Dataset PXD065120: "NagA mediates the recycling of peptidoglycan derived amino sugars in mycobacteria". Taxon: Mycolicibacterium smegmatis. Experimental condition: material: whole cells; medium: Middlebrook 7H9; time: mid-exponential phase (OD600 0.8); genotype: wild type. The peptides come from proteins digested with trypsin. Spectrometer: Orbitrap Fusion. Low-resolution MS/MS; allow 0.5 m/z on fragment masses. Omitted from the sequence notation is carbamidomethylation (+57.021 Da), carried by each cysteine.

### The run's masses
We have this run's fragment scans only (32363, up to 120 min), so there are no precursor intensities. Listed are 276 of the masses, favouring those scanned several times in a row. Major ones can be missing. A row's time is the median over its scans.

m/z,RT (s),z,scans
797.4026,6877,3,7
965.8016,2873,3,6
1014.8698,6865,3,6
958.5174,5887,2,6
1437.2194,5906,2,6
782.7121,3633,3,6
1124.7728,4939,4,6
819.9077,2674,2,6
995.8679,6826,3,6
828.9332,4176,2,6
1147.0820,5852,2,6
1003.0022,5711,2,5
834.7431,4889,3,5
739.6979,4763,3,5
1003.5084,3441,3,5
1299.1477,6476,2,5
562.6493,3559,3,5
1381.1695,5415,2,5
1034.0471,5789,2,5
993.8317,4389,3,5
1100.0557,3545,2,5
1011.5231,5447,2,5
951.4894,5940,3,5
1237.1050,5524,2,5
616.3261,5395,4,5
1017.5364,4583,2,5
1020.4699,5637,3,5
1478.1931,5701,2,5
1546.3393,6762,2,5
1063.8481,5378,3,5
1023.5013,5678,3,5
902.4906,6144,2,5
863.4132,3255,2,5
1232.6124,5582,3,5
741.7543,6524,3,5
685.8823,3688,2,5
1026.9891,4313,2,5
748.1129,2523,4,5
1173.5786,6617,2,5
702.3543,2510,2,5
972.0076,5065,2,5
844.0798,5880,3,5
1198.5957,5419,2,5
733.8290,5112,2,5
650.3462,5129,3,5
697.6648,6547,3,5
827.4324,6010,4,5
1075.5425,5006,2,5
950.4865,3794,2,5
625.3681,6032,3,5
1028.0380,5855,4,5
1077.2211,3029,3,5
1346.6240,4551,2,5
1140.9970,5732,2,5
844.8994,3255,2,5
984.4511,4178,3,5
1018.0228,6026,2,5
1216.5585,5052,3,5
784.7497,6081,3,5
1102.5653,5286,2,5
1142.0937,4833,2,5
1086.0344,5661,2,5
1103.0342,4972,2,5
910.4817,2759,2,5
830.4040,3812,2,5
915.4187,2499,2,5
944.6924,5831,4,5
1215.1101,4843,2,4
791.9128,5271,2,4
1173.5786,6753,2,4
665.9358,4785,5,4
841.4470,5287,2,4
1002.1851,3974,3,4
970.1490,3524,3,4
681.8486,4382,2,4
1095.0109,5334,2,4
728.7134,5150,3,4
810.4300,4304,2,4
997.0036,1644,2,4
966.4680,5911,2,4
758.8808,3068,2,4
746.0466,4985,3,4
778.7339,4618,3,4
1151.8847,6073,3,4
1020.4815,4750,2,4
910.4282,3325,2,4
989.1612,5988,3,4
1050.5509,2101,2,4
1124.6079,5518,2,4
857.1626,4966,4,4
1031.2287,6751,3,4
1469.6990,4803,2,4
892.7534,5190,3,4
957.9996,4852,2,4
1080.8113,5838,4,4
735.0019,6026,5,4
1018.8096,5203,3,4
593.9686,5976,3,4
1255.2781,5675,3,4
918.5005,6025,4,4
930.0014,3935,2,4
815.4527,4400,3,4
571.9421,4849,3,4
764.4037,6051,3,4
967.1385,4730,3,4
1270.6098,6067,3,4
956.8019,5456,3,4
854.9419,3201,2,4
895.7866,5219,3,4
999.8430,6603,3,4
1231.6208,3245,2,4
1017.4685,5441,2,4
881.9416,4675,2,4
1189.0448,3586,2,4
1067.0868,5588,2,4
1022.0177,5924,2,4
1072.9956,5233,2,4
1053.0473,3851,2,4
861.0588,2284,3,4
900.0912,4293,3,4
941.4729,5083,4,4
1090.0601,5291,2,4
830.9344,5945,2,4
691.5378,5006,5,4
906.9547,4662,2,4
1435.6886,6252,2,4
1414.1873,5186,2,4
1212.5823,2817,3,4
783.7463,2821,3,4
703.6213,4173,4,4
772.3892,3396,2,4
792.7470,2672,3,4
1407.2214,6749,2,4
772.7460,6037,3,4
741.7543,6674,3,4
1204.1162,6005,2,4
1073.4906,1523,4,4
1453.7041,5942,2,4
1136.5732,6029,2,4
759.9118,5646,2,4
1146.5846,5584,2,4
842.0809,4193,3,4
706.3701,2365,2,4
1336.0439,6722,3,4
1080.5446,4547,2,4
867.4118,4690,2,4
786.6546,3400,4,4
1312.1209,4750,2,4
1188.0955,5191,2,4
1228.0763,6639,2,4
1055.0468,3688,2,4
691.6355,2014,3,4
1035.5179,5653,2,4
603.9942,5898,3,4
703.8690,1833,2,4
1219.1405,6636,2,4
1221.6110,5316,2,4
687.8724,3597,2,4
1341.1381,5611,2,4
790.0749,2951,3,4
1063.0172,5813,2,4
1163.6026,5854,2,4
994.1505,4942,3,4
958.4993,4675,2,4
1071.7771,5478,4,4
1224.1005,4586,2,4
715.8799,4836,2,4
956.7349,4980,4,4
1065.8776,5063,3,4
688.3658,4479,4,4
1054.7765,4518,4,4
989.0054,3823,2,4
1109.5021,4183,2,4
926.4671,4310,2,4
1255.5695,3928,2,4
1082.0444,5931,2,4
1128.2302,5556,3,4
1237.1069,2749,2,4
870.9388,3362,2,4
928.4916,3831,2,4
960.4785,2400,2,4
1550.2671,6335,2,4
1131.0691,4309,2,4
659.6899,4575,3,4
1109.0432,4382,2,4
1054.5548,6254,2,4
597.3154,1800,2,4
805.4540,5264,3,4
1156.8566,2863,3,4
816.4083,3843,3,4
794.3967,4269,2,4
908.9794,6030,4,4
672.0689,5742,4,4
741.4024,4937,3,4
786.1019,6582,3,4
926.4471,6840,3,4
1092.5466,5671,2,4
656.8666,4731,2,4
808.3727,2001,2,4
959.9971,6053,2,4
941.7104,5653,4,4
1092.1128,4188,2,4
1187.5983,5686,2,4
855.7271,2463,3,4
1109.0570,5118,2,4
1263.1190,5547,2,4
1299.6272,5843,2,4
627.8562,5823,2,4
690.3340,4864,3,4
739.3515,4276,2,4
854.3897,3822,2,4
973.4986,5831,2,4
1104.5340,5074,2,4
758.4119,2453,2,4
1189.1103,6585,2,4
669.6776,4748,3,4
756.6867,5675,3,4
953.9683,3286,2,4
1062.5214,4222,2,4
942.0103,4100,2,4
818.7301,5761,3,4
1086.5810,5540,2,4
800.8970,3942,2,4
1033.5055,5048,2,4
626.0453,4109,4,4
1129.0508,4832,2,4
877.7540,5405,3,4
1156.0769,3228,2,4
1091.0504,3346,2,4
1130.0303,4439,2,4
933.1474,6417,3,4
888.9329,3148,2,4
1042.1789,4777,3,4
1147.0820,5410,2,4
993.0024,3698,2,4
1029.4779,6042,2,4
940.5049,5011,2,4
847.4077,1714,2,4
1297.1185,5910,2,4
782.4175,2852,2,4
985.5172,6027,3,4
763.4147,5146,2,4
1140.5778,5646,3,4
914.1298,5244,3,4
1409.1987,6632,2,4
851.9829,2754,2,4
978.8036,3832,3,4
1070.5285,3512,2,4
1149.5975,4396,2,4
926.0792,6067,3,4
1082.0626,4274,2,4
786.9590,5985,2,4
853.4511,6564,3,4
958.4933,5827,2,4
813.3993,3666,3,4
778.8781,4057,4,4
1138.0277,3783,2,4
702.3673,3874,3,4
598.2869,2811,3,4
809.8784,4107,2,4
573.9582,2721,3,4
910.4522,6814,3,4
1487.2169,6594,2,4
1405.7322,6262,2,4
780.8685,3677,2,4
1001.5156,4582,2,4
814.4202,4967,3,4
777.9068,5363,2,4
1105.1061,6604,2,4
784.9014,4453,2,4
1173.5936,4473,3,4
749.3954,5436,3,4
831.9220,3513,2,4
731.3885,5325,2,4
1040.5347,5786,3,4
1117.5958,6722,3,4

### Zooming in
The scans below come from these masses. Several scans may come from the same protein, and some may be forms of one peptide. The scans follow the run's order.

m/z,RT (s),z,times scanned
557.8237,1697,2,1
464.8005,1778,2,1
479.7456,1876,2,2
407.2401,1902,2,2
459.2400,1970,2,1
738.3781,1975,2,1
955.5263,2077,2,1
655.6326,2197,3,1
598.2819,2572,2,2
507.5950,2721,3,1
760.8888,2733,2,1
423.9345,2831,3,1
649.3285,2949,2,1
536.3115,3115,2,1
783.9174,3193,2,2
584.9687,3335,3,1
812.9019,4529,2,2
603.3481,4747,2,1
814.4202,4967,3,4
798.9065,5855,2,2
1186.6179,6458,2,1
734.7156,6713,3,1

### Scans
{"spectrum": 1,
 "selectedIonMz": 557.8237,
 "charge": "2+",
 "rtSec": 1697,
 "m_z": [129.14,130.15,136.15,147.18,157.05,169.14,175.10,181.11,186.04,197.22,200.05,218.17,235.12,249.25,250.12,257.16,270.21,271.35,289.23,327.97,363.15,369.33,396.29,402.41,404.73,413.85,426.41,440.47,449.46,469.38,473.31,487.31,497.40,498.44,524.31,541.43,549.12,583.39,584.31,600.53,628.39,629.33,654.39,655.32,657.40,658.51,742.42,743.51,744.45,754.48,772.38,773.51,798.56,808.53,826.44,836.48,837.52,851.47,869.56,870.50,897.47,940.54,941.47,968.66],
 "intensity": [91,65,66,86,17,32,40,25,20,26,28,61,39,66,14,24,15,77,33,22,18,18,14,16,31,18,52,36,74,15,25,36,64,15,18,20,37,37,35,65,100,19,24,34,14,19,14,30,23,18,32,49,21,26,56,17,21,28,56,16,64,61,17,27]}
Explained peaks: 129.14 a1, 147.18 y1, 218.17 y2, 270.21 b2, 289.23 y3, 369.33 b3, 449.46 b8^2, 469.38 a4, 487.31 y5, 497.40 b4, 498.44 b4+i, 549.12 prec-H2O^2, 628.39 b5, 629.33 b5+i, 808.53 b7-H2O, 826.44 b7, 897.47 b8, 968.66 b9
Candidate sequences: {"RLVQMPTAAK": 0.99}

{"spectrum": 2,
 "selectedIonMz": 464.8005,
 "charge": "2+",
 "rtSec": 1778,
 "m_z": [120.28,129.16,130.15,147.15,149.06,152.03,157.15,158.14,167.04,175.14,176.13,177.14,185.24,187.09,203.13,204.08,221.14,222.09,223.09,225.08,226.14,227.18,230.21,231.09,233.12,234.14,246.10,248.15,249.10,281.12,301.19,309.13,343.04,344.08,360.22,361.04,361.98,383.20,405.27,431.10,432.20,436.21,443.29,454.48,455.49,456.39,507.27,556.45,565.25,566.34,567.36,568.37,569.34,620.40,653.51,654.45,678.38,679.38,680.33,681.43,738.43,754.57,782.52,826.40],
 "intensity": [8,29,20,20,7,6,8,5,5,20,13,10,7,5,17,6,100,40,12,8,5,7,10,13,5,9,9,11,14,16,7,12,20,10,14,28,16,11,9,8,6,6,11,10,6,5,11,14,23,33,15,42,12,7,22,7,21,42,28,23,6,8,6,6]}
Explained peaks: 129.16 a1 or y1-H2O, 147.15 y1, 230.21 y2-H2O, 231.09 y2-NH3, 248.15 y2, 361.04 y3, 383.20 b3, 436.21 b4-H2O, 454.48 b4, 568.37 b5, 569.34 b5+i, 782.52 b7
Candidate sequences: {"RLLANLTK": 0.99}

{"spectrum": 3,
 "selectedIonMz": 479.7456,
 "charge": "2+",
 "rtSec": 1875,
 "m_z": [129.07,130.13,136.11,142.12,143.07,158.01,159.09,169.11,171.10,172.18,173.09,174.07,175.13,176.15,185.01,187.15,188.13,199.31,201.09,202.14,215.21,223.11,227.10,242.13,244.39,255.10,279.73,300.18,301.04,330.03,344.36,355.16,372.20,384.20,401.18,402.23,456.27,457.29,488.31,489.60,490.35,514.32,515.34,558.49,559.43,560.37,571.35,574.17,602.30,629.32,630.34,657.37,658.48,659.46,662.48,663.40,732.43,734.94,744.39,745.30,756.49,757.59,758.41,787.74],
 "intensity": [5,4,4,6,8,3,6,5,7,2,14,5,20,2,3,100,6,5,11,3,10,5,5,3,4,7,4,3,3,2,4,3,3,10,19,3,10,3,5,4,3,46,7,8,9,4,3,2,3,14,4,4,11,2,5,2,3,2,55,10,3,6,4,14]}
Explained peaks: 175.13 y1, 187.15 a2, 215.21 b2, 384.20 y3-NH3, 401.18 y3, 402.23 y3+i, 514.32 y4, 515.34 y4+i, 629.32 y5, 630.34 y5+i, 744.39 y6, 745.30 y6+i
Candidate sequences: {"TIDDIPER": 0.99}

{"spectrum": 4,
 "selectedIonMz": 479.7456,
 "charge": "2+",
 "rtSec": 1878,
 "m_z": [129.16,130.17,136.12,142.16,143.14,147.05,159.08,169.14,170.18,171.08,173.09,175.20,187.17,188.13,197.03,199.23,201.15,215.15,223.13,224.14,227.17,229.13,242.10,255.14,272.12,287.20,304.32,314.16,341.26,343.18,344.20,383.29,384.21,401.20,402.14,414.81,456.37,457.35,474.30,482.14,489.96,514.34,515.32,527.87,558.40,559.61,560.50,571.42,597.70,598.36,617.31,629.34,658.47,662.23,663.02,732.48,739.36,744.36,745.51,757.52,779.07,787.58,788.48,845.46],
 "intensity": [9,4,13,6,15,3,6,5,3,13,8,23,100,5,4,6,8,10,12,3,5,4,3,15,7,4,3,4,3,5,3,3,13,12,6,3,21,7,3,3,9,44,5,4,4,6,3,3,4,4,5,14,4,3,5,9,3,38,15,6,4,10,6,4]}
The same precursor as scan 3 and at about the same time. Recurring here: scan 3's b2, y1, y3, y4, y5 and y6.
Explained peaks: 175.20 y1, 187.17 a2, 215.15 b2, 287.20 y2-NH3, 304.32 y2, 383.29 y3-H2O, 384.21 y3-NH3, 401.20 y3, 514.34 y4, 515.32 y4+i, 558.40 b5, 629.34 y5, 744.36 y6, 745.51 y6+i
Candidate sequences: {"TIDDIPER": 0.99}

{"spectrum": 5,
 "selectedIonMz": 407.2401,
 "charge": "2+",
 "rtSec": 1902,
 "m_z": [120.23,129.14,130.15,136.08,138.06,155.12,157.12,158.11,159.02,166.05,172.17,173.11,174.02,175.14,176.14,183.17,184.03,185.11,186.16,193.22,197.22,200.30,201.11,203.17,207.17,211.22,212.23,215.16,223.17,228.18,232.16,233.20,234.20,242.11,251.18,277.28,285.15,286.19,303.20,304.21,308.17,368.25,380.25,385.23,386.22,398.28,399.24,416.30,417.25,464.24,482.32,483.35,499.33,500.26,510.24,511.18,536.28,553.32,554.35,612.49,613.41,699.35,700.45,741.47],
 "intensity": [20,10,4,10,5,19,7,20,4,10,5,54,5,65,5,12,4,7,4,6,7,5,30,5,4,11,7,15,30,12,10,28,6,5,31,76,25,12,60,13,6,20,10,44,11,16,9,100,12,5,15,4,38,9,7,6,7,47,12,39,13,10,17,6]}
Explained peaks: 120.23 Imm-F, 157.12 y1-H2O, 158.11 y1-NH3, 175.14 y1, 215.16 y2-NH3, 232.16 y2, 233.20 a2, 277.28 y5^2, 285.15 y3-H2O, 303.20 y3, 380.25 b3-H2O, 416.30 y4, 417.25 y4+i, 536.28 y5-NH3, 553.32 y5, 554.35 y5+i, 700.45 y6
Candidate sequences: {"LFHLAGR": 0.99}

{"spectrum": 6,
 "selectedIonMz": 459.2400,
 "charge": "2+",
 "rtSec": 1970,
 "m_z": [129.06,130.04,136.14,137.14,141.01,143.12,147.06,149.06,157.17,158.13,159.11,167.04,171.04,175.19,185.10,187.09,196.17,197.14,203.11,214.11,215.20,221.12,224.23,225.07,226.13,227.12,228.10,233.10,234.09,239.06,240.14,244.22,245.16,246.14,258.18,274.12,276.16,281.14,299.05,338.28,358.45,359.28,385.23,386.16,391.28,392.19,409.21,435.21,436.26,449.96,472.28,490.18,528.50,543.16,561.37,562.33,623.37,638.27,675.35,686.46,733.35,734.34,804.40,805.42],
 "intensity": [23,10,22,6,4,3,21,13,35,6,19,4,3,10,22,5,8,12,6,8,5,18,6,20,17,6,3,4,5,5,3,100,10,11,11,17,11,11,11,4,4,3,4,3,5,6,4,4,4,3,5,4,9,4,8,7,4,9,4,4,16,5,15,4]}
Explained peaks: 129.06 y1-H2O, 147.06 y1, 157.17 a2, 159.11 Imm-W, 167.04 b2-H2O, 185.10 b2, 244.22 y2 or a3, 733.35 y6, 734.34 y6+i, 804.40 y7, 805.42 y7+i
Candidate sequences: {"IASWTDPK": 0.99}

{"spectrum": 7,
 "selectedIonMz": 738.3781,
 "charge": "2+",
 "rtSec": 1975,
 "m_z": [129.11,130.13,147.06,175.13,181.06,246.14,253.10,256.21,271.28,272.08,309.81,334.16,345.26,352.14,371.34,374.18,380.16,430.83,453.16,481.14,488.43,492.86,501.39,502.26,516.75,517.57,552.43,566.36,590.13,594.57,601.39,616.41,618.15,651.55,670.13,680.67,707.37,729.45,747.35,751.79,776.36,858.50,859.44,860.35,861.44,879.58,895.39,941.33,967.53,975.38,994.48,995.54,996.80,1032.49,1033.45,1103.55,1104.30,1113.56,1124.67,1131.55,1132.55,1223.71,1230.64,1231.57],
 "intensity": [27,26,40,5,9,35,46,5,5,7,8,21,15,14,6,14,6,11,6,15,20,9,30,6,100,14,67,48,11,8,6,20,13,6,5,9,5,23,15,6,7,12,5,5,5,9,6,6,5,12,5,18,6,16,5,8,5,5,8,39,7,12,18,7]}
Explained peaks: 129.11 y1-H2O, 147.06 y1, 246.14 y2, 253.10 b2, 334.16 b3-H2O, 345.26 y3, 352.14 b3, 374.18 b6^2, 430.83 b7^2, 453.16 a4, 481.14 b4, 488.43 b8^2, 501.39 y5, 502.26 y5+i, 516.75 b9^2, 566.36 b10^2, 616.41 y6, 618.15 b5, 729.45 y7, 747.35 b6, 858.50 y8, 859.44 y8+i, 860.35 b7, 975.38 b8, 995.54 y9, 1032.49 b9, 1033.45 b9+i, 1103.55 a10, 1113.56 b10-H2O, 1124.67 y10, 1131.55 b10, 1132.55 b10+i, 1223.71 y11, 1230.64 b11, 1231.57 b11+i
Candidate sequences: {"HDVEHEIDGVVVK": 0.99}

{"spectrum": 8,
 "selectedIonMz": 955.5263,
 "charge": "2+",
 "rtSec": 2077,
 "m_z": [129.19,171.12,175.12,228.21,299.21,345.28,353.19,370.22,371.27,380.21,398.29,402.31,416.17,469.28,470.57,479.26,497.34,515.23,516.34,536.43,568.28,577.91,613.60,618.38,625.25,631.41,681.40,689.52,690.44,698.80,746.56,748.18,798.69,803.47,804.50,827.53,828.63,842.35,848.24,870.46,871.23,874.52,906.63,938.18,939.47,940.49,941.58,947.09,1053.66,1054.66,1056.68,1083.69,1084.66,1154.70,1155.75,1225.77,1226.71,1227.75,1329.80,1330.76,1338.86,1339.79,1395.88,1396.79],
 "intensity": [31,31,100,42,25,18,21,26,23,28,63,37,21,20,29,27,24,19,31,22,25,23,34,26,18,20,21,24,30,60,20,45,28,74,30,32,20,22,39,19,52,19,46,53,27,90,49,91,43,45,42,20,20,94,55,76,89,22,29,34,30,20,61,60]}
Explained peaks: 171.12 b2, 175.12 y1, 228.21 b3, 398.29 b5-H2O, 402.31 y3, 416.17 b5, 497.34 b6-H2O, 515.23 b6, 577.91 y10^2, 613.60 y11^2, 618.38 y5, 689.52 y6, 690.44 b15^2, 698.80 y13^2, 748.18 y14^2, 798.69 y15^2, 803.47 y7, 804.50 y7+i, 842.35 y16^2, 870.46 y17^2, 940.49 y8, 941.58 y8+i, 1053.66 y9, 1154.70 y10, 1155.75 y10+i, 1225.77 y11, 1338.86 y12, 1339.79 y12+i, 1395.88 y13, 1396.79 y13+i
Candidate sequences: {"VAGSTVGLATLHNASEVKR": 0.99}

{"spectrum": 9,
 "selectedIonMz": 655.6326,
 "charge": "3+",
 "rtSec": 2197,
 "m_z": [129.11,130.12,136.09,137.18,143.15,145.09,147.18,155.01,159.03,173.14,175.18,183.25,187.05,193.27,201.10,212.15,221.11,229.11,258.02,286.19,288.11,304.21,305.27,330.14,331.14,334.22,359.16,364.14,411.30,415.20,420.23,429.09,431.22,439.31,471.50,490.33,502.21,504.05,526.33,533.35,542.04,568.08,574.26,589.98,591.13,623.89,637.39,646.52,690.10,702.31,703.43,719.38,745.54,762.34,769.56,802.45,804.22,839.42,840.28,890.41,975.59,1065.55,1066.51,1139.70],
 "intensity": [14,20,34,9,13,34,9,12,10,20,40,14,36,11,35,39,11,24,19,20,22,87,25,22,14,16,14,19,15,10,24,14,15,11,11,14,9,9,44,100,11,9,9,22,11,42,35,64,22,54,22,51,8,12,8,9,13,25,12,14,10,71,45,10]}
Explained peaks: 145.09 a2, 173.14 b2, 175.18 y1, 212.15 b3-H2O, 286.19 y2-H2O, 304.21 y2, 359.16 b4, 420.23 y7^2, 490.33 y4, 533.35 y9^2, 589.98 y10^2, 690.10 y12^2, 702.31 y6, 703.43 y6+i, 745.54 y13-H2O^2, 804.22 y14^2, 839.42 y7, 840.28 y7+i, 1065.55 y9, 1066.51 y9+i
Candidate sequences: {"ATGEVEAELPEHPDADER": 0.99}

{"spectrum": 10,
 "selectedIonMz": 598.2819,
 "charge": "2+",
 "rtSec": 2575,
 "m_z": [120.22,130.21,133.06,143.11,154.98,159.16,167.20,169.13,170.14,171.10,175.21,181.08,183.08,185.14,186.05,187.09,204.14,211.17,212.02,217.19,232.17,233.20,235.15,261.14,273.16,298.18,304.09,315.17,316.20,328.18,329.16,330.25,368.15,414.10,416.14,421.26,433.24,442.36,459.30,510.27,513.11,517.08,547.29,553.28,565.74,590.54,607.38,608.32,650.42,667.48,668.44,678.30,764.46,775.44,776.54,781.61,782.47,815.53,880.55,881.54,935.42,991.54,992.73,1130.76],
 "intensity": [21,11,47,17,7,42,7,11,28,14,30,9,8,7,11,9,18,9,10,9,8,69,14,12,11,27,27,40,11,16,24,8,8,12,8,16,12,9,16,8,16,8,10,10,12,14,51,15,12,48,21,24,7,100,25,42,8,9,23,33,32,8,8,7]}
Explained peaks: 175.21 y1, 233.20 a2, 261.14 b2, 273.16 y2-NH3, 421.26 b3, 510.27 y4, 607.38 y5, 608.32 y5+i, 678.30 y6, 775.44 y7, 776.54 y7+i, 935.42 y8
Candidate sequences: {"FLCPAPGYDR": 0.99}

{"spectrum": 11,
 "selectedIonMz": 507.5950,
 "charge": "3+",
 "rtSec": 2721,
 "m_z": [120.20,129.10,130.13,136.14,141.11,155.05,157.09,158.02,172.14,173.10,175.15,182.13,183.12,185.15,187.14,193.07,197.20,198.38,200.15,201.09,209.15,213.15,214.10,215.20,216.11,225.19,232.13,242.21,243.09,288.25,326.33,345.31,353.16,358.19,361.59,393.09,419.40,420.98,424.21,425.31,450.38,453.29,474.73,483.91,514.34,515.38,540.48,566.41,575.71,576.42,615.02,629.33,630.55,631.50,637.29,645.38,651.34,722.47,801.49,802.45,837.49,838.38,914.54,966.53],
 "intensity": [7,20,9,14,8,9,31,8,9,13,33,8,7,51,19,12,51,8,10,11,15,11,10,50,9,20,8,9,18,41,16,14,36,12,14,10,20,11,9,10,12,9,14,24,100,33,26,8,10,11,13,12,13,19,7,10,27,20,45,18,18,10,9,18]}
Explained peaks: 157.09 y1-H2O, 175.15 y1, 209.15 y3^2, 215.20 a2, 225.19 b2-H2O, 243.09 b2, 288.25 y2, 326.33 y5^2, 419.40 y7^2, 424.21 b4-H2O, 483.91 y8^2, 514.34 y4, 515.38 y4+i, 540.48 y9^2, 575.71 y10^2, 651.34 y5, 722.47 y6, 837.49 y7, 838.38 y7+i, 966.53 y8
Candidate sequences: {"ELQALEDAHPELR": 0.99}

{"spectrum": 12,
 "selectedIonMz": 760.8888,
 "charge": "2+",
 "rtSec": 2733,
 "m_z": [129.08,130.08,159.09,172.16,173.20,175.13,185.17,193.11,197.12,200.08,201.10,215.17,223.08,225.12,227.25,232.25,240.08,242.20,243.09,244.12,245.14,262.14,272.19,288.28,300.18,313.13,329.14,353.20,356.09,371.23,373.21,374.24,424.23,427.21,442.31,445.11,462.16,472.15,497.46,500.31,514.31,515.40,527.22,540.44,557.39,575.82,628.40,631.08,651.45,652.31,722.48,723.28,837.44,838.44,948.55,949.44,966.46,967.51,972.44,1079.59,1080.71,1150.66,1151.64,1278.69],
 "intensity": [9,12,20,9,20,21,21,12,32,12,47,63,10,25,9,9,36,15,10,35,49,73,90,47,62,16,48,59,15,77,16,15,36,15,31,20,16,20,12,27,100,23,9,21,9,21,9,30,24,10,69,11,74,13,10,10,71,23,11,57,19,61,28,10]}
The same neutral mass as scan 11, at another charge and at about the same time. The peaks in common include scan 11's y2, y4, y5, y6, y7, y8, y9^2 and y10^2.
Explained peaks: 175.13 y1, 215.17 a2, 225.12 b2-H2O, 288.28 y2, 353.20 b3-H2O, 371.23 b3, 424.23 b4-H2O, 442.31 b4, 514.31 y4, 515.40 y4+i, 540.44 y9^2, 575.82 y10^2, 651.45 y5, 652.31 y5+i, 722.48 y6, 723.28 y6+i, 837.44 y7, 838.44 y7+i, 949.44 y8-NH3, 966.46 y8, 967.51 y8+i, 1079.59 y9, 1080.71 y9+i, 1150.66 y10, 1151.64 y10+i, 1278.69 y11
Candidate sequences: {"ELQALEDAHPELR": 0.99}

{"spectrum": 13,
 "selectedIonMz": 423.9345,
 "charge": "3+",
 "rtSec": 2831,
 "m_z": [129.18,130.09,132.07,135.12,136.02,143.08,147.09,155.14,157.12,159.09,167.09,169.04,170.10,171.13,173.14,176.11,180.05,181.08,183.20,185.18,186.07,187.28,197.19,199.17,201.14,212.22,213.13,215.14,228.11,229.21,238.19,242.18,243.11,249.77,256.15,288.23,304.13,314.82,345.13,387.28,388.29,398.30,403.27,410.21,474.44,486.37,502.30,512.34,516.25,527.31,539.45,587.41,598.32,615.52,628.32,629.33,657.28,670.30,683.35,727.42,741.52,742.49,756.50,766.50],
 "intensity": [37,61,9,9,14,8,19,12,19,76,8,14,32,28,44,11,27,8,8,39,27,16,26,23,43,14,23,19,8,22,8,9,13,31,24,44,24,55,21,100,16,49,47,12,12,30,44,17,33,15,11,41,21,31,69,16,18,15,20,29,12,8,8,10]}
Explained peaks: 143.08 b3^2, 157.12 y1-H2O, 288.23 y2, 387.28 y3, 388.29 y3+i, 398.30 b4, 486.37 y4, 587.41 y5, 683.35 b7, 766.50 b8-H2O
Candidate sequences: {"KGVLIGDTVVIR": 0.99}

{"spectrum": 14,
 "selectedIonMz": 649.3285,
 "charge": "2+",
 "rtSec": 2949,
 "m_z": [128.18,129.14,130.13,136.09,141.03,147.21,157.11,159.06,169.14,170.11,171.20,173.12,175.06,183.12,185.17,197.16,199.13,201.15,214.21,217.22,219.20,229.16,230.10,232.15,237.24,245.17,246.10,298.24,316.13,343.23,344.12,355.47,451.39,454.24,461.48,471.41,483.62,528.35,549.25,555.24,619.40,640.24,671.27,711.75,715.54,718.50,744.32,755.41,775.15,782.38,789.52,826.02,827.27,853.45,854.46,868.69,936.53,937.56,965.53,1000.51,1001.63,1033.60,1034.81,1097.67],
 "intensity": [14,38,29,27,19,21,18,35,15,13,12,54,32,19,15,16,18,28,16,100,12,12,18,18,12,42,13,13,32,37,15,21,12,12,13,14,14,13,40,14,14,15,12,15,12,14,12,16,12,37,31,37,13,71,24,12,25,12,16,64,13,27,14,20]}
Explained peaks: 129.14 y1-H2O, 136.09 Imm-Y, 147.21 y1, 173.12 a2, 183.12 b2-H2O, 201.15 b2, 229.16 y2-NH3, 298.24 b3, 343.23 y3, 549.25 y9^2, 619.40 y5, 640.24 prec-H2O^2, 782.38 y6, 853.45 y7, 854.46 y7+i, 1000.51 y8, 1001.63 y8+i, 1097.67 y9
Candidate sequences: {"VTPFAYM(ox)EPVK": 0.99}

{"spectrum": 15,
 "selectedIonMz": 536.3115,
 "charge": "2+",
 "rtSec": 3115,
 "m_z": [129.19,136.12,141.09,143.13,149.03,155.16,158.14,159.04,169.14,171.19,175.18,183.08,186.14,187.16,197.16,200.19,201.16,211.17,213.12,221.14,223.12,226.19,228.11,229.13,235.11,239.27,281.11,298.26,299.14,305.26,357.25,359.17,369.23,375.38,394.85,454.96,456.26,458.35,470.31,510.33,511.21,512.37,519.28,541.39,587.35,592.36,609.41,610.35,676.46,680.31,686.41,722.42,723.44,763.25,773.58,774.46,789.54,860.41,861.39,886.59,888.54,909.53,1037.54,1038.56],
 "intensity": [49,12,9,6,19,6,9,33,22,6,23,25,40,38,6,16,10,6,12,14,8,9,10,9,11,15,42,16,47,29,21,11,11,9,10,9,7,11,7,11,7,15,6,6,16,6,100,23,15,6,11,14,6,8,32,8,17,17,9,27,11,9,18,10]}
Explained peaks: 158.14 a2 or y1-NH3, 169.14 b2-NH3, 175.18 y1, 186.14 b2, 228.11 y2-H2O, 281.11 b3-H2O, 299.14 b3, 359.17 y3, 369.23 b4-NH3, 458.35 y4, 587.35 y5, 686.41 y6, 773.58 y7, 774.46 y7+i, 886.59 y8
Candidate sequences: {"GQLSVEVLAR": 0.99}

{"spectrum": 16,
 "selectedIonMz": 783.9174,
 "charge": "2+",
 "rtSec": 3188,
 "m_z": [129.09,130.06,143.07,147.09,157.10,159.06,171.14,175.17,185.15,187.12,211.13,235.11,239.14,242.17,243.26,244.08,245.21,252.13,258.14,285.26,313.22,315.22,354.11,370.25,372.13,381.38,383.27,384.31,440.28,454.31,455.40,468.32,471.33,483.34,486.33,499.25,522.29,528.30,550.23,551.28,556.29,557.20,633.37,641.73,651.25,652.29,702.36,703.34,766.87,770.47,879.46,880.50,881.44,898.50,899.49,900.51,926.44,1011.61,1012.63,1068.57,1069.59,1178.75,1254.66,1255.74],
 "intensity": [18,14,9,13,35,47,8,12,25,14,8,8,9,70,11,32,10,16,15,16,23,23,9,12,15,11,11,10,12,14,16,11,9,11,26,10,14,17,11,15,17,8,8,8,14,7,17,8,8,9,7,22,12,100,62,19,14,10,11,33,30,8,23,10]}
Explained peaks: 129.09 y1-H2O, 147.09 y1, 157.10 a2, 159.06 Imm-W, 185.15 b2, 242.17 b3, 285.26 a4, 313.22 b4, 468.32 y4-H2O, 471.33 a5, 486.33 y4, 499.25 b5, 528.30 a6, 556.29 b6, 557.20 b6+i, 702.36 y6, 703.34 y6+i, 880.50 y8-H2O, 898.50 y8, 899.49 y8+i, 1011.61 y9, 1068.57 y10, 1254.66 y11, 1255.74 y11+i
Candidate sequences: {"ALGAWGLPVSEHTTK": 0.99}

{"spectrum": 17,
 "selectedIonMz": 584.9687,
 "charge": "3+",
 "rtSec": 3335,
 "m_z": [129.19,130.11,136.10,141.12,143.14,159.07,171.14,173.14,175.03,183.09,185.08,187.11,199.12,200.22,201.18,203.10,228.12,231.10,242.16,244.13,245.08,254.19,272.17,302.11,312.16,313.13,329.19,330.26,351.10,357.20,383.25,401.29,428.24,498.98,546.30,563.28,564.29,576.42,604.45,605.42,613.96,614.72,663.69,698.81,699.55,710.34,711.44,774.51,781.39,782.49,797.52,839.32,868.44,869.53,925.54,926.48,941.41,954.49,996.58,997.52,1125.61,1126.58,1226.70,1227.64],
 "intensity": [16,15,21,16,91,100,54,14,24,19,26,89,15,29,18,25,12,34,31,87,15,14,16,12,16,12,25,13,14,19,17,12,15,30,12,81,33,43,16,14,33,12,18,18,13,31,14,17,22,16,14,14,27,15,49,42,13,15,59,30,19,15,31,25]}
Explained peaks: 129.19 y1-H2O, 136.10 Imm-Y, 159.07 a2, 187.11 b2, 244.13 b3, 329.19 a4, 357.20 b4, 428.24 b5, 498.98 y9^2, 546.30 y4-NH3, 563.28 y4 or y10^2, 613.96 y11^2, 663.69 y12^2, 698.81 y13^2, 710.34 y5, 711.44 y5+i, 781.39 y6, 868.44 y7, 869.53 y7+i, 925.54 y8, 954.49 b11-H2O, 996.58 y9, 997.52 y9+i, 1125.61 y10, 1126.58 y10+i, 1226.70 y11, 1227.64 y11+i
Candidate sequences: {"DAGIAVTEAGSAFPYRK": 0.99}

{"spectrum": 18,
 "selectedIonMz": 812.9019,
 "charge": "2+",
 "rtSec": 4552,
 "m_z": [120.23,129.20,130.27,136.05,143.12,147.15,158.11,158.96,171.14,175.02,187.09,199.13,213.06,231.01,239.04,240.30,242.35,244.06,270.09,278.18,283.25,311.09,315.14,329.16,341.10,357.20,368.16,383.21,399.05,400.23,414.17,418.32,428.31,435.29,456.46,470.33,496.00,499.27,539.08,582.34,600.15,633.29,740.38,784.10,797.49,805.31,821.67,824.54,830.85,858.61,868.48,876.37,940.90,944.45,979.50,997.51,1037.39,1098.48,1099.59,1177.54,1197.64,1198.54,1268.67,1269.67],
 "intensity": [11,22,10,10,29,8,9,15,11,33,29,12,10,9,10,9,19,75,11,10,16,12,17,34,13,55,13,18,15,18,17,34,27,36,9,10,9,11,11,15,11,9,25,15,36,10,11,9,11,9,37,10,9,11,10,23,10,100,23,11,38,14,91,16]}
Against scan 17, this peptide measures about 128.10 Da lighter. Shared peaks include that scan's b2, b3, b4 and b5. Shifted by that mass: scan 17's y5 to 582.34 (y4 here), y7 to 740.38 (y6 here), y8 to 797.49 (y7 here), y9 to 868.48 (y8 here), y10 to 997.51 (y9 here).
Explained peaks: 120.23 Imm-F, 136.05 Imm-Y, 158.11 y1-NH3, 175.02 y1, 187.09 b2, 244.06 b3, 329.16 a4, 357.20 b4, 400.23 a5, 428.31 b5, 435.29 y3, 499.27 y9^2 or a6, 582.34 y4, 740.38 y6, 797.49 y7, 868.48 y8, 979.50 y9-H2O, 997.51 y9, 1098.48 y10, 1099.59 y10+i, 1197.64 y11, 1198.54 y11+i, 1268.67 y12
Candidate sequences: {"DAGIAVTEAGSAFPYR": 0.99}

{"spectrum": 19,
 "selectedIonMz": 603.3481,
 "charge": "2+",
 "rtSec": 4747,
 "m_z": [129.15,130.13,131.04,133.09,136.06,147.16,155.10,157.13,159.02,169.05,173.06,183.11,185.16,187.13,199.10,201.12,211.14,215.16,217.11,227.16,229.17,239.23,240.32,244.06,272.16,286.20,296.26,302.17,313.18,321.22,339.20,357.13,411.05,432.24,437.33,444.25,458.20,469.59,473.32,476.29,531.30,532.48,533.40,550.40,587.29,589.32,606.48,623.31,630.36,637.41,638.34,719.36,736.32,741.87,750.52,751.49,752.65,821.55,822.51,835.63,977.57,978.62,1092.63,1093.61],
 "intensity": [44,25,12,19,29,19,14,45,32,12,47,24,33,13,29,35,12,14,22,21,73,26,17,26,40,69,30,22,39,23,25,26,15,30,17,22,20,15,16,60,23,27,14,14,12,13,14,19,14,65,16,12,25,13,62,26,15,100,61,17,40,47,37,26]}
Explained peaks: 136.06 Imm-Y, 157.13 y1-H2O, 201.12 a2, 211.14 b2-H2O, 229.17 b2, 286.20 b3, 321.22 y2-NH3, 437.33 y3, 550.40 y4, 637.41 y5, 638.34 y5+i, 750.52 y6, 821.55 y7, 822.51 y7+i, 977.57 y9, 1092.63 y10, 1093.61 y10+i
Candidate sequences: {"IDGVALSLVYR": 0.99}

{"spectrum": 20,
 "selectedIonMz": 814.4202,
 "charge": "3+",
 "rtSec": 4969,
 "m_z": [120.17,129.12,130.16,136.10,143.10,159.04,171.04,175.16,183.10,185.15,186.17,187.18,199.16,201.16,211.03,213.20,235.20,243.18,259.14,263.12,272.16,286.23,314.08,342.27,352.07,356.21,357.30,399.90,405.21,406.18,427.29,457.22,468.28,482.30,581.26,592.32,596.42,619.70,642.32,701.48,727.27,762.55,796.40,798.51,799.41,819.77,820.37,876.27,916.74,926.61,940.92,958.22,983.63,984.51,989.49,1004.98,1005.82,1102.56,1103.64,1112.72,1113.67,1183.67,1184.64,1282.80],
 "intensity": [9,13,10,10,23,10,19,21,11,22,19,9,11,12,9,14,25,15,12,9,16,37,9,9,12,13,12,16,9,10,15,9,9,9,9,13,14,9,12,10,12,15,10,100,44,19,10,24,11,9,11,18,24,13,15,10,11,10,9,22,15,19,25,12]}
Explained peaks: 120.17 Imm-F, 143.10 a2, 175.16 y1, 272.16 y2, 286.23 b3, 399.90 y7^2, 405.21 a4, 457.22 y4, 592.32 y11^2, 701.48 y6, 727.27 y14^2, 762.55 y15^2, 798.51 y7, 799.41 y7+i, 819.77 y16^2, 876.27 y17^2, 926.61 y8, 983.63 y9, 984.51 y9+i, 989.49 b9, 1004.98 y19^2, 1112.72 y10, 1113.67 y10+i, 1183.67 y11, 1282.80 y12
Candidate sequences: {"VADFEELNAGLVAEGKPPFANPR": 0.99}

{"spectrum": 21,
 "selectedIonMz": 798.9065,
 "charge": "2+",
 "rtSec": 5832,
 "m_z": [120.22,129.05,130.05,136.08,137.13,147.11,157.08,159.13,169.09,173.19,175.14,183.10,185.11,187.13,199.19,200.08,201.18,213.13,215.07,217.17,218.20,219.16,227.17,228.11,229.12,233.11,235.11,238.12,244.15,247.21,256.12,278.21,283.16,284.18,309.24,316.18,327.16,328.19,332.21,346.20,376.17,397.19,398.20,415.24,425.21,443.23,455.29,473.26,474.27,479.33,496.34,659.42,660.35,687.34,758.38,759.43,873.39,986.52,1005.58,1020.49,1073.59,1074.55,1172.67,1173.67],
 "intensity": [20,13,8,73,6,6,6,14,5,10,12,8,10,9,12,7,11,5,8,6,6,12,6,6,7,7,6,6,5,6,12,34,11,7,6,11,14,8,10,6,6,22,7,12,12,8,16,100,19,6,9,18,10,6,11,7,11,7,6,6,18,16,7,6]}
Explained peaks: 120.22 Imm-F, 129.05 y1-H2O, 136.08 Imm-Y, 147.11 y1, 159.13 Imm-W, 201.18 y2-NH3, 218.20 y2, 278.21 b3, 376.17 y4, 397.19 a4, 425.21 b4, 455.29 y5-H2O, 473.26 y5, 474.27 y5+i, 496.34 a5, 659.42 y6, 660.35 y6+i, 758.38 y7, 873.39 y8, 986.52 y9, 1073.59 y10, 1172.67 y11, 1173.67 y11+i
Candidate sequences: {"GGYFVSLDVWPGTAK": 0.99}

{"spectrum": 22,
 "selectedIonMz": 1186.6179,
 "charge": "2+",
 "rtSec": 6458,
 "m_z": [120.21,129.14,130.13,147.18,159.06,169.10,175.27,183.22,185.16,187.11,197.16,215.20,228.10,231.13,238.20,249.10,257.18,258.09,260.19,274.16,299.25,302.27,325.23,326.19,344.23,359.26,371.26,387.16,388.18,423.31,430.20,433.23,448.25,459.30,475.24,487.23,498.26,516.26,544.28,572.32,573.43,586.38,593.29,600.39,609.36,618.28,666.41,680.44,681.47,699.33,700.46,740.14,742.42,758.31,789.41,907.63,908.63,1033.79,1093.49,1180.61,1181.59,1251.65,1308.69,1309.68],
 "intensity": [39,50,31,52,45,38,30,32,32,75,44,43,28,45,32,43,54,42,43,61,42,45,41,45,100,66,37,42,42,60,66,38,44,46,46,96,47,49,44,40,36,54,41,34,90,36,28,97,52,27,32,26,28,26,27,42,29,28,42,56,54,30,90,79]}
Explained peaks: 120.21 Imm-F, 129.14 y1-H2O, 147.18 y1, 159.06 Imm-W, 187.11 a2, 197.16 b2-H2O, 215.20 b2, 260.19 y2, 344.23 b3-H2O, 423.31 y3, 433.23 b4, 600.39 b7-H2O, 609.36 y4, 618.28 b7, 680.44 y5, 681.47 y5+i, 699.33 b8-H2O, 907.63 y7, 908.63 y7+i, 1093.49 y9, 1180.61 y10, 1251.65 y11, 1308.69 y12, 1309.68 y12+i
Candidate sequences: {"ITFAGAGVSFLGASADNIAWYLK": 0.99}

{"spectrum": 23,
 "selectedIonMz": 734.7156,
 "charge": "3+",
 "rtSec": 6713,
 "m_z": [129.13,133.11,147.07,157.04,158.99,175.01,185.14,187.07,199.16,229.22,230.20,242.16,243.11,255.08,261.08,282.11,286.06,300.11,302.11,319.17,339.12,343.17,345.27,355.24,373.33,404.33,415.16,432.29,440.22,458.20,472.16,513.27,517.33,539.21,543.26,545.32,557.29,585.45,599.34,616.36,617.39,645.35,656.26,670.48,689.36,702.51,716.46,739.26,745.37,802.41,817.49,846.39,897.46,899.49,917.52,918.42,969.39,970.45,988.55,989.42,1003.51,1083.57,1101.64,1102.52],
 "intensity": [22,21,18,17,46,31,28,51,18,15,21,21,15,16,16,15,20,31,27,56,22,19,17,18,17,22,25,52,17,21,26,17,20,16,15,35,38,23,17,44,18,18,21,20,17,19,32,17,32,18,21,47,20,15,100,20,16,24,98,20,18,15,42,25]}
Explained peaks: 129.13 y1-H2O, 147.07 y1, 158.99 a2, 187.07 b2, 300.11 b3, 302.11 y3-NH3, 319.17 y3, 373.33 y7^2, 415.16 b4, 432.29 y4, 472.16 b5, 545.32 y5, 557.29 a6, 616.36 y6, 617.39 y6+i, 656.26 b7, 745.37 y7, 846.39 y8, 899.49 y9-H2O or b9-H2O, 917.52 y9, 918.42 y9+i, 970.45 b10-H2O or y10-H2O, 988.55 y10, 989.42 y10+i, 1083.57 b11-H2O or y11-H2O, 1101.64 y11, 1102.52 y11+i
Candidate sequences: {"DAIDGLATCALLAATEALLGDK": 0.99}

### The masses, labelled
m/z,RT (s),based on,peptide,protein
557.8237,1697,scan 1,RLVQMPTAAK,MSMEG_6286
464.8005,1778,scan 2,RLLANLTK,ligA
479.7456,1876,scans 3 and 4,TIDDIPER,ligA
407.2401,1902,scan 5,LFHLAGR,ligA
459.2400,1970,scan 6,IASWTDPK,MSMEG_6286
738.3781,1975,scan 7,HDVEHEIDGVVVK,ligA
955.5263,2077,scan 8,VAGSTVGLATLHNASEVKR,ligA
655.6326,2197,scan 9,ATGEVEAELPEHPDADER,ligA
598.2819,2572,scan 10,FLCPAPGYDR,MSMEG_6286
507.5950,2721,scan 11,ELQALEDAHPELR,ligA
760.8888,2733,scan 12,ELQALEDAHPELR,ligA
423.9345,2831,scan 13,KGVLIGDTVVIR,ligA
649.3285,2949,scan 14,VTPFAYM(ox)EPVK,ligA
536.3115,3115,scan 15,GQLSVEVLAR,rmlA
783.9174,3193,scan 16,ALGAWGLPVSEHTTK,ligA
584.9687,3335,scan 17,DAGIAVTEAGSAFPYRK,MSMEG_6286
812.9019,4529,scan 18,DAGIAVTEAGSAFPYR,MSMEG_6286
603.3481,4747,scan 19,IDGVALSLVYR,ligA
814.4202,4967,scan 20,VADFEELNAGLVAEGKPPFANPR,ligA
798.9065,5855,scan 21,GGYFVSLDVWPGTAK,MSMEG_6286
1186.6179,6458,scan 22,ITFAGAGVSFLGASADNIAWYLK,MSMEG_6286
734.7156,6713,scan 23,DAIDGLATCALLAATEALLGDK,MSMEG_6286

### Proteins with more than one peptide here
- Scans 1, 6, 10, 17, 18, 21, 22 and 23: 8 peptides of Putative aminotransferase MSMEG_6286/MSMEI_6121 (MSMEG_6286, A0R5R7). These scans cover residues 134-143, 204-213, 260-282, 340-362, 370-386 and 407-428 of its 428 residues.
- Scans 2, 3, 4, 5, 7, 8, 9, 11, 12, 13, 14, 16, 19 and 20: 12 peptides of DNA ligase A (ligA, A0QUW7). These scans cover residues 5-22, 58-70, 132-142, 167-174, 197-219, 263-277, 296-308, 355-396, 459-465 and 520-527 of its 701 residues.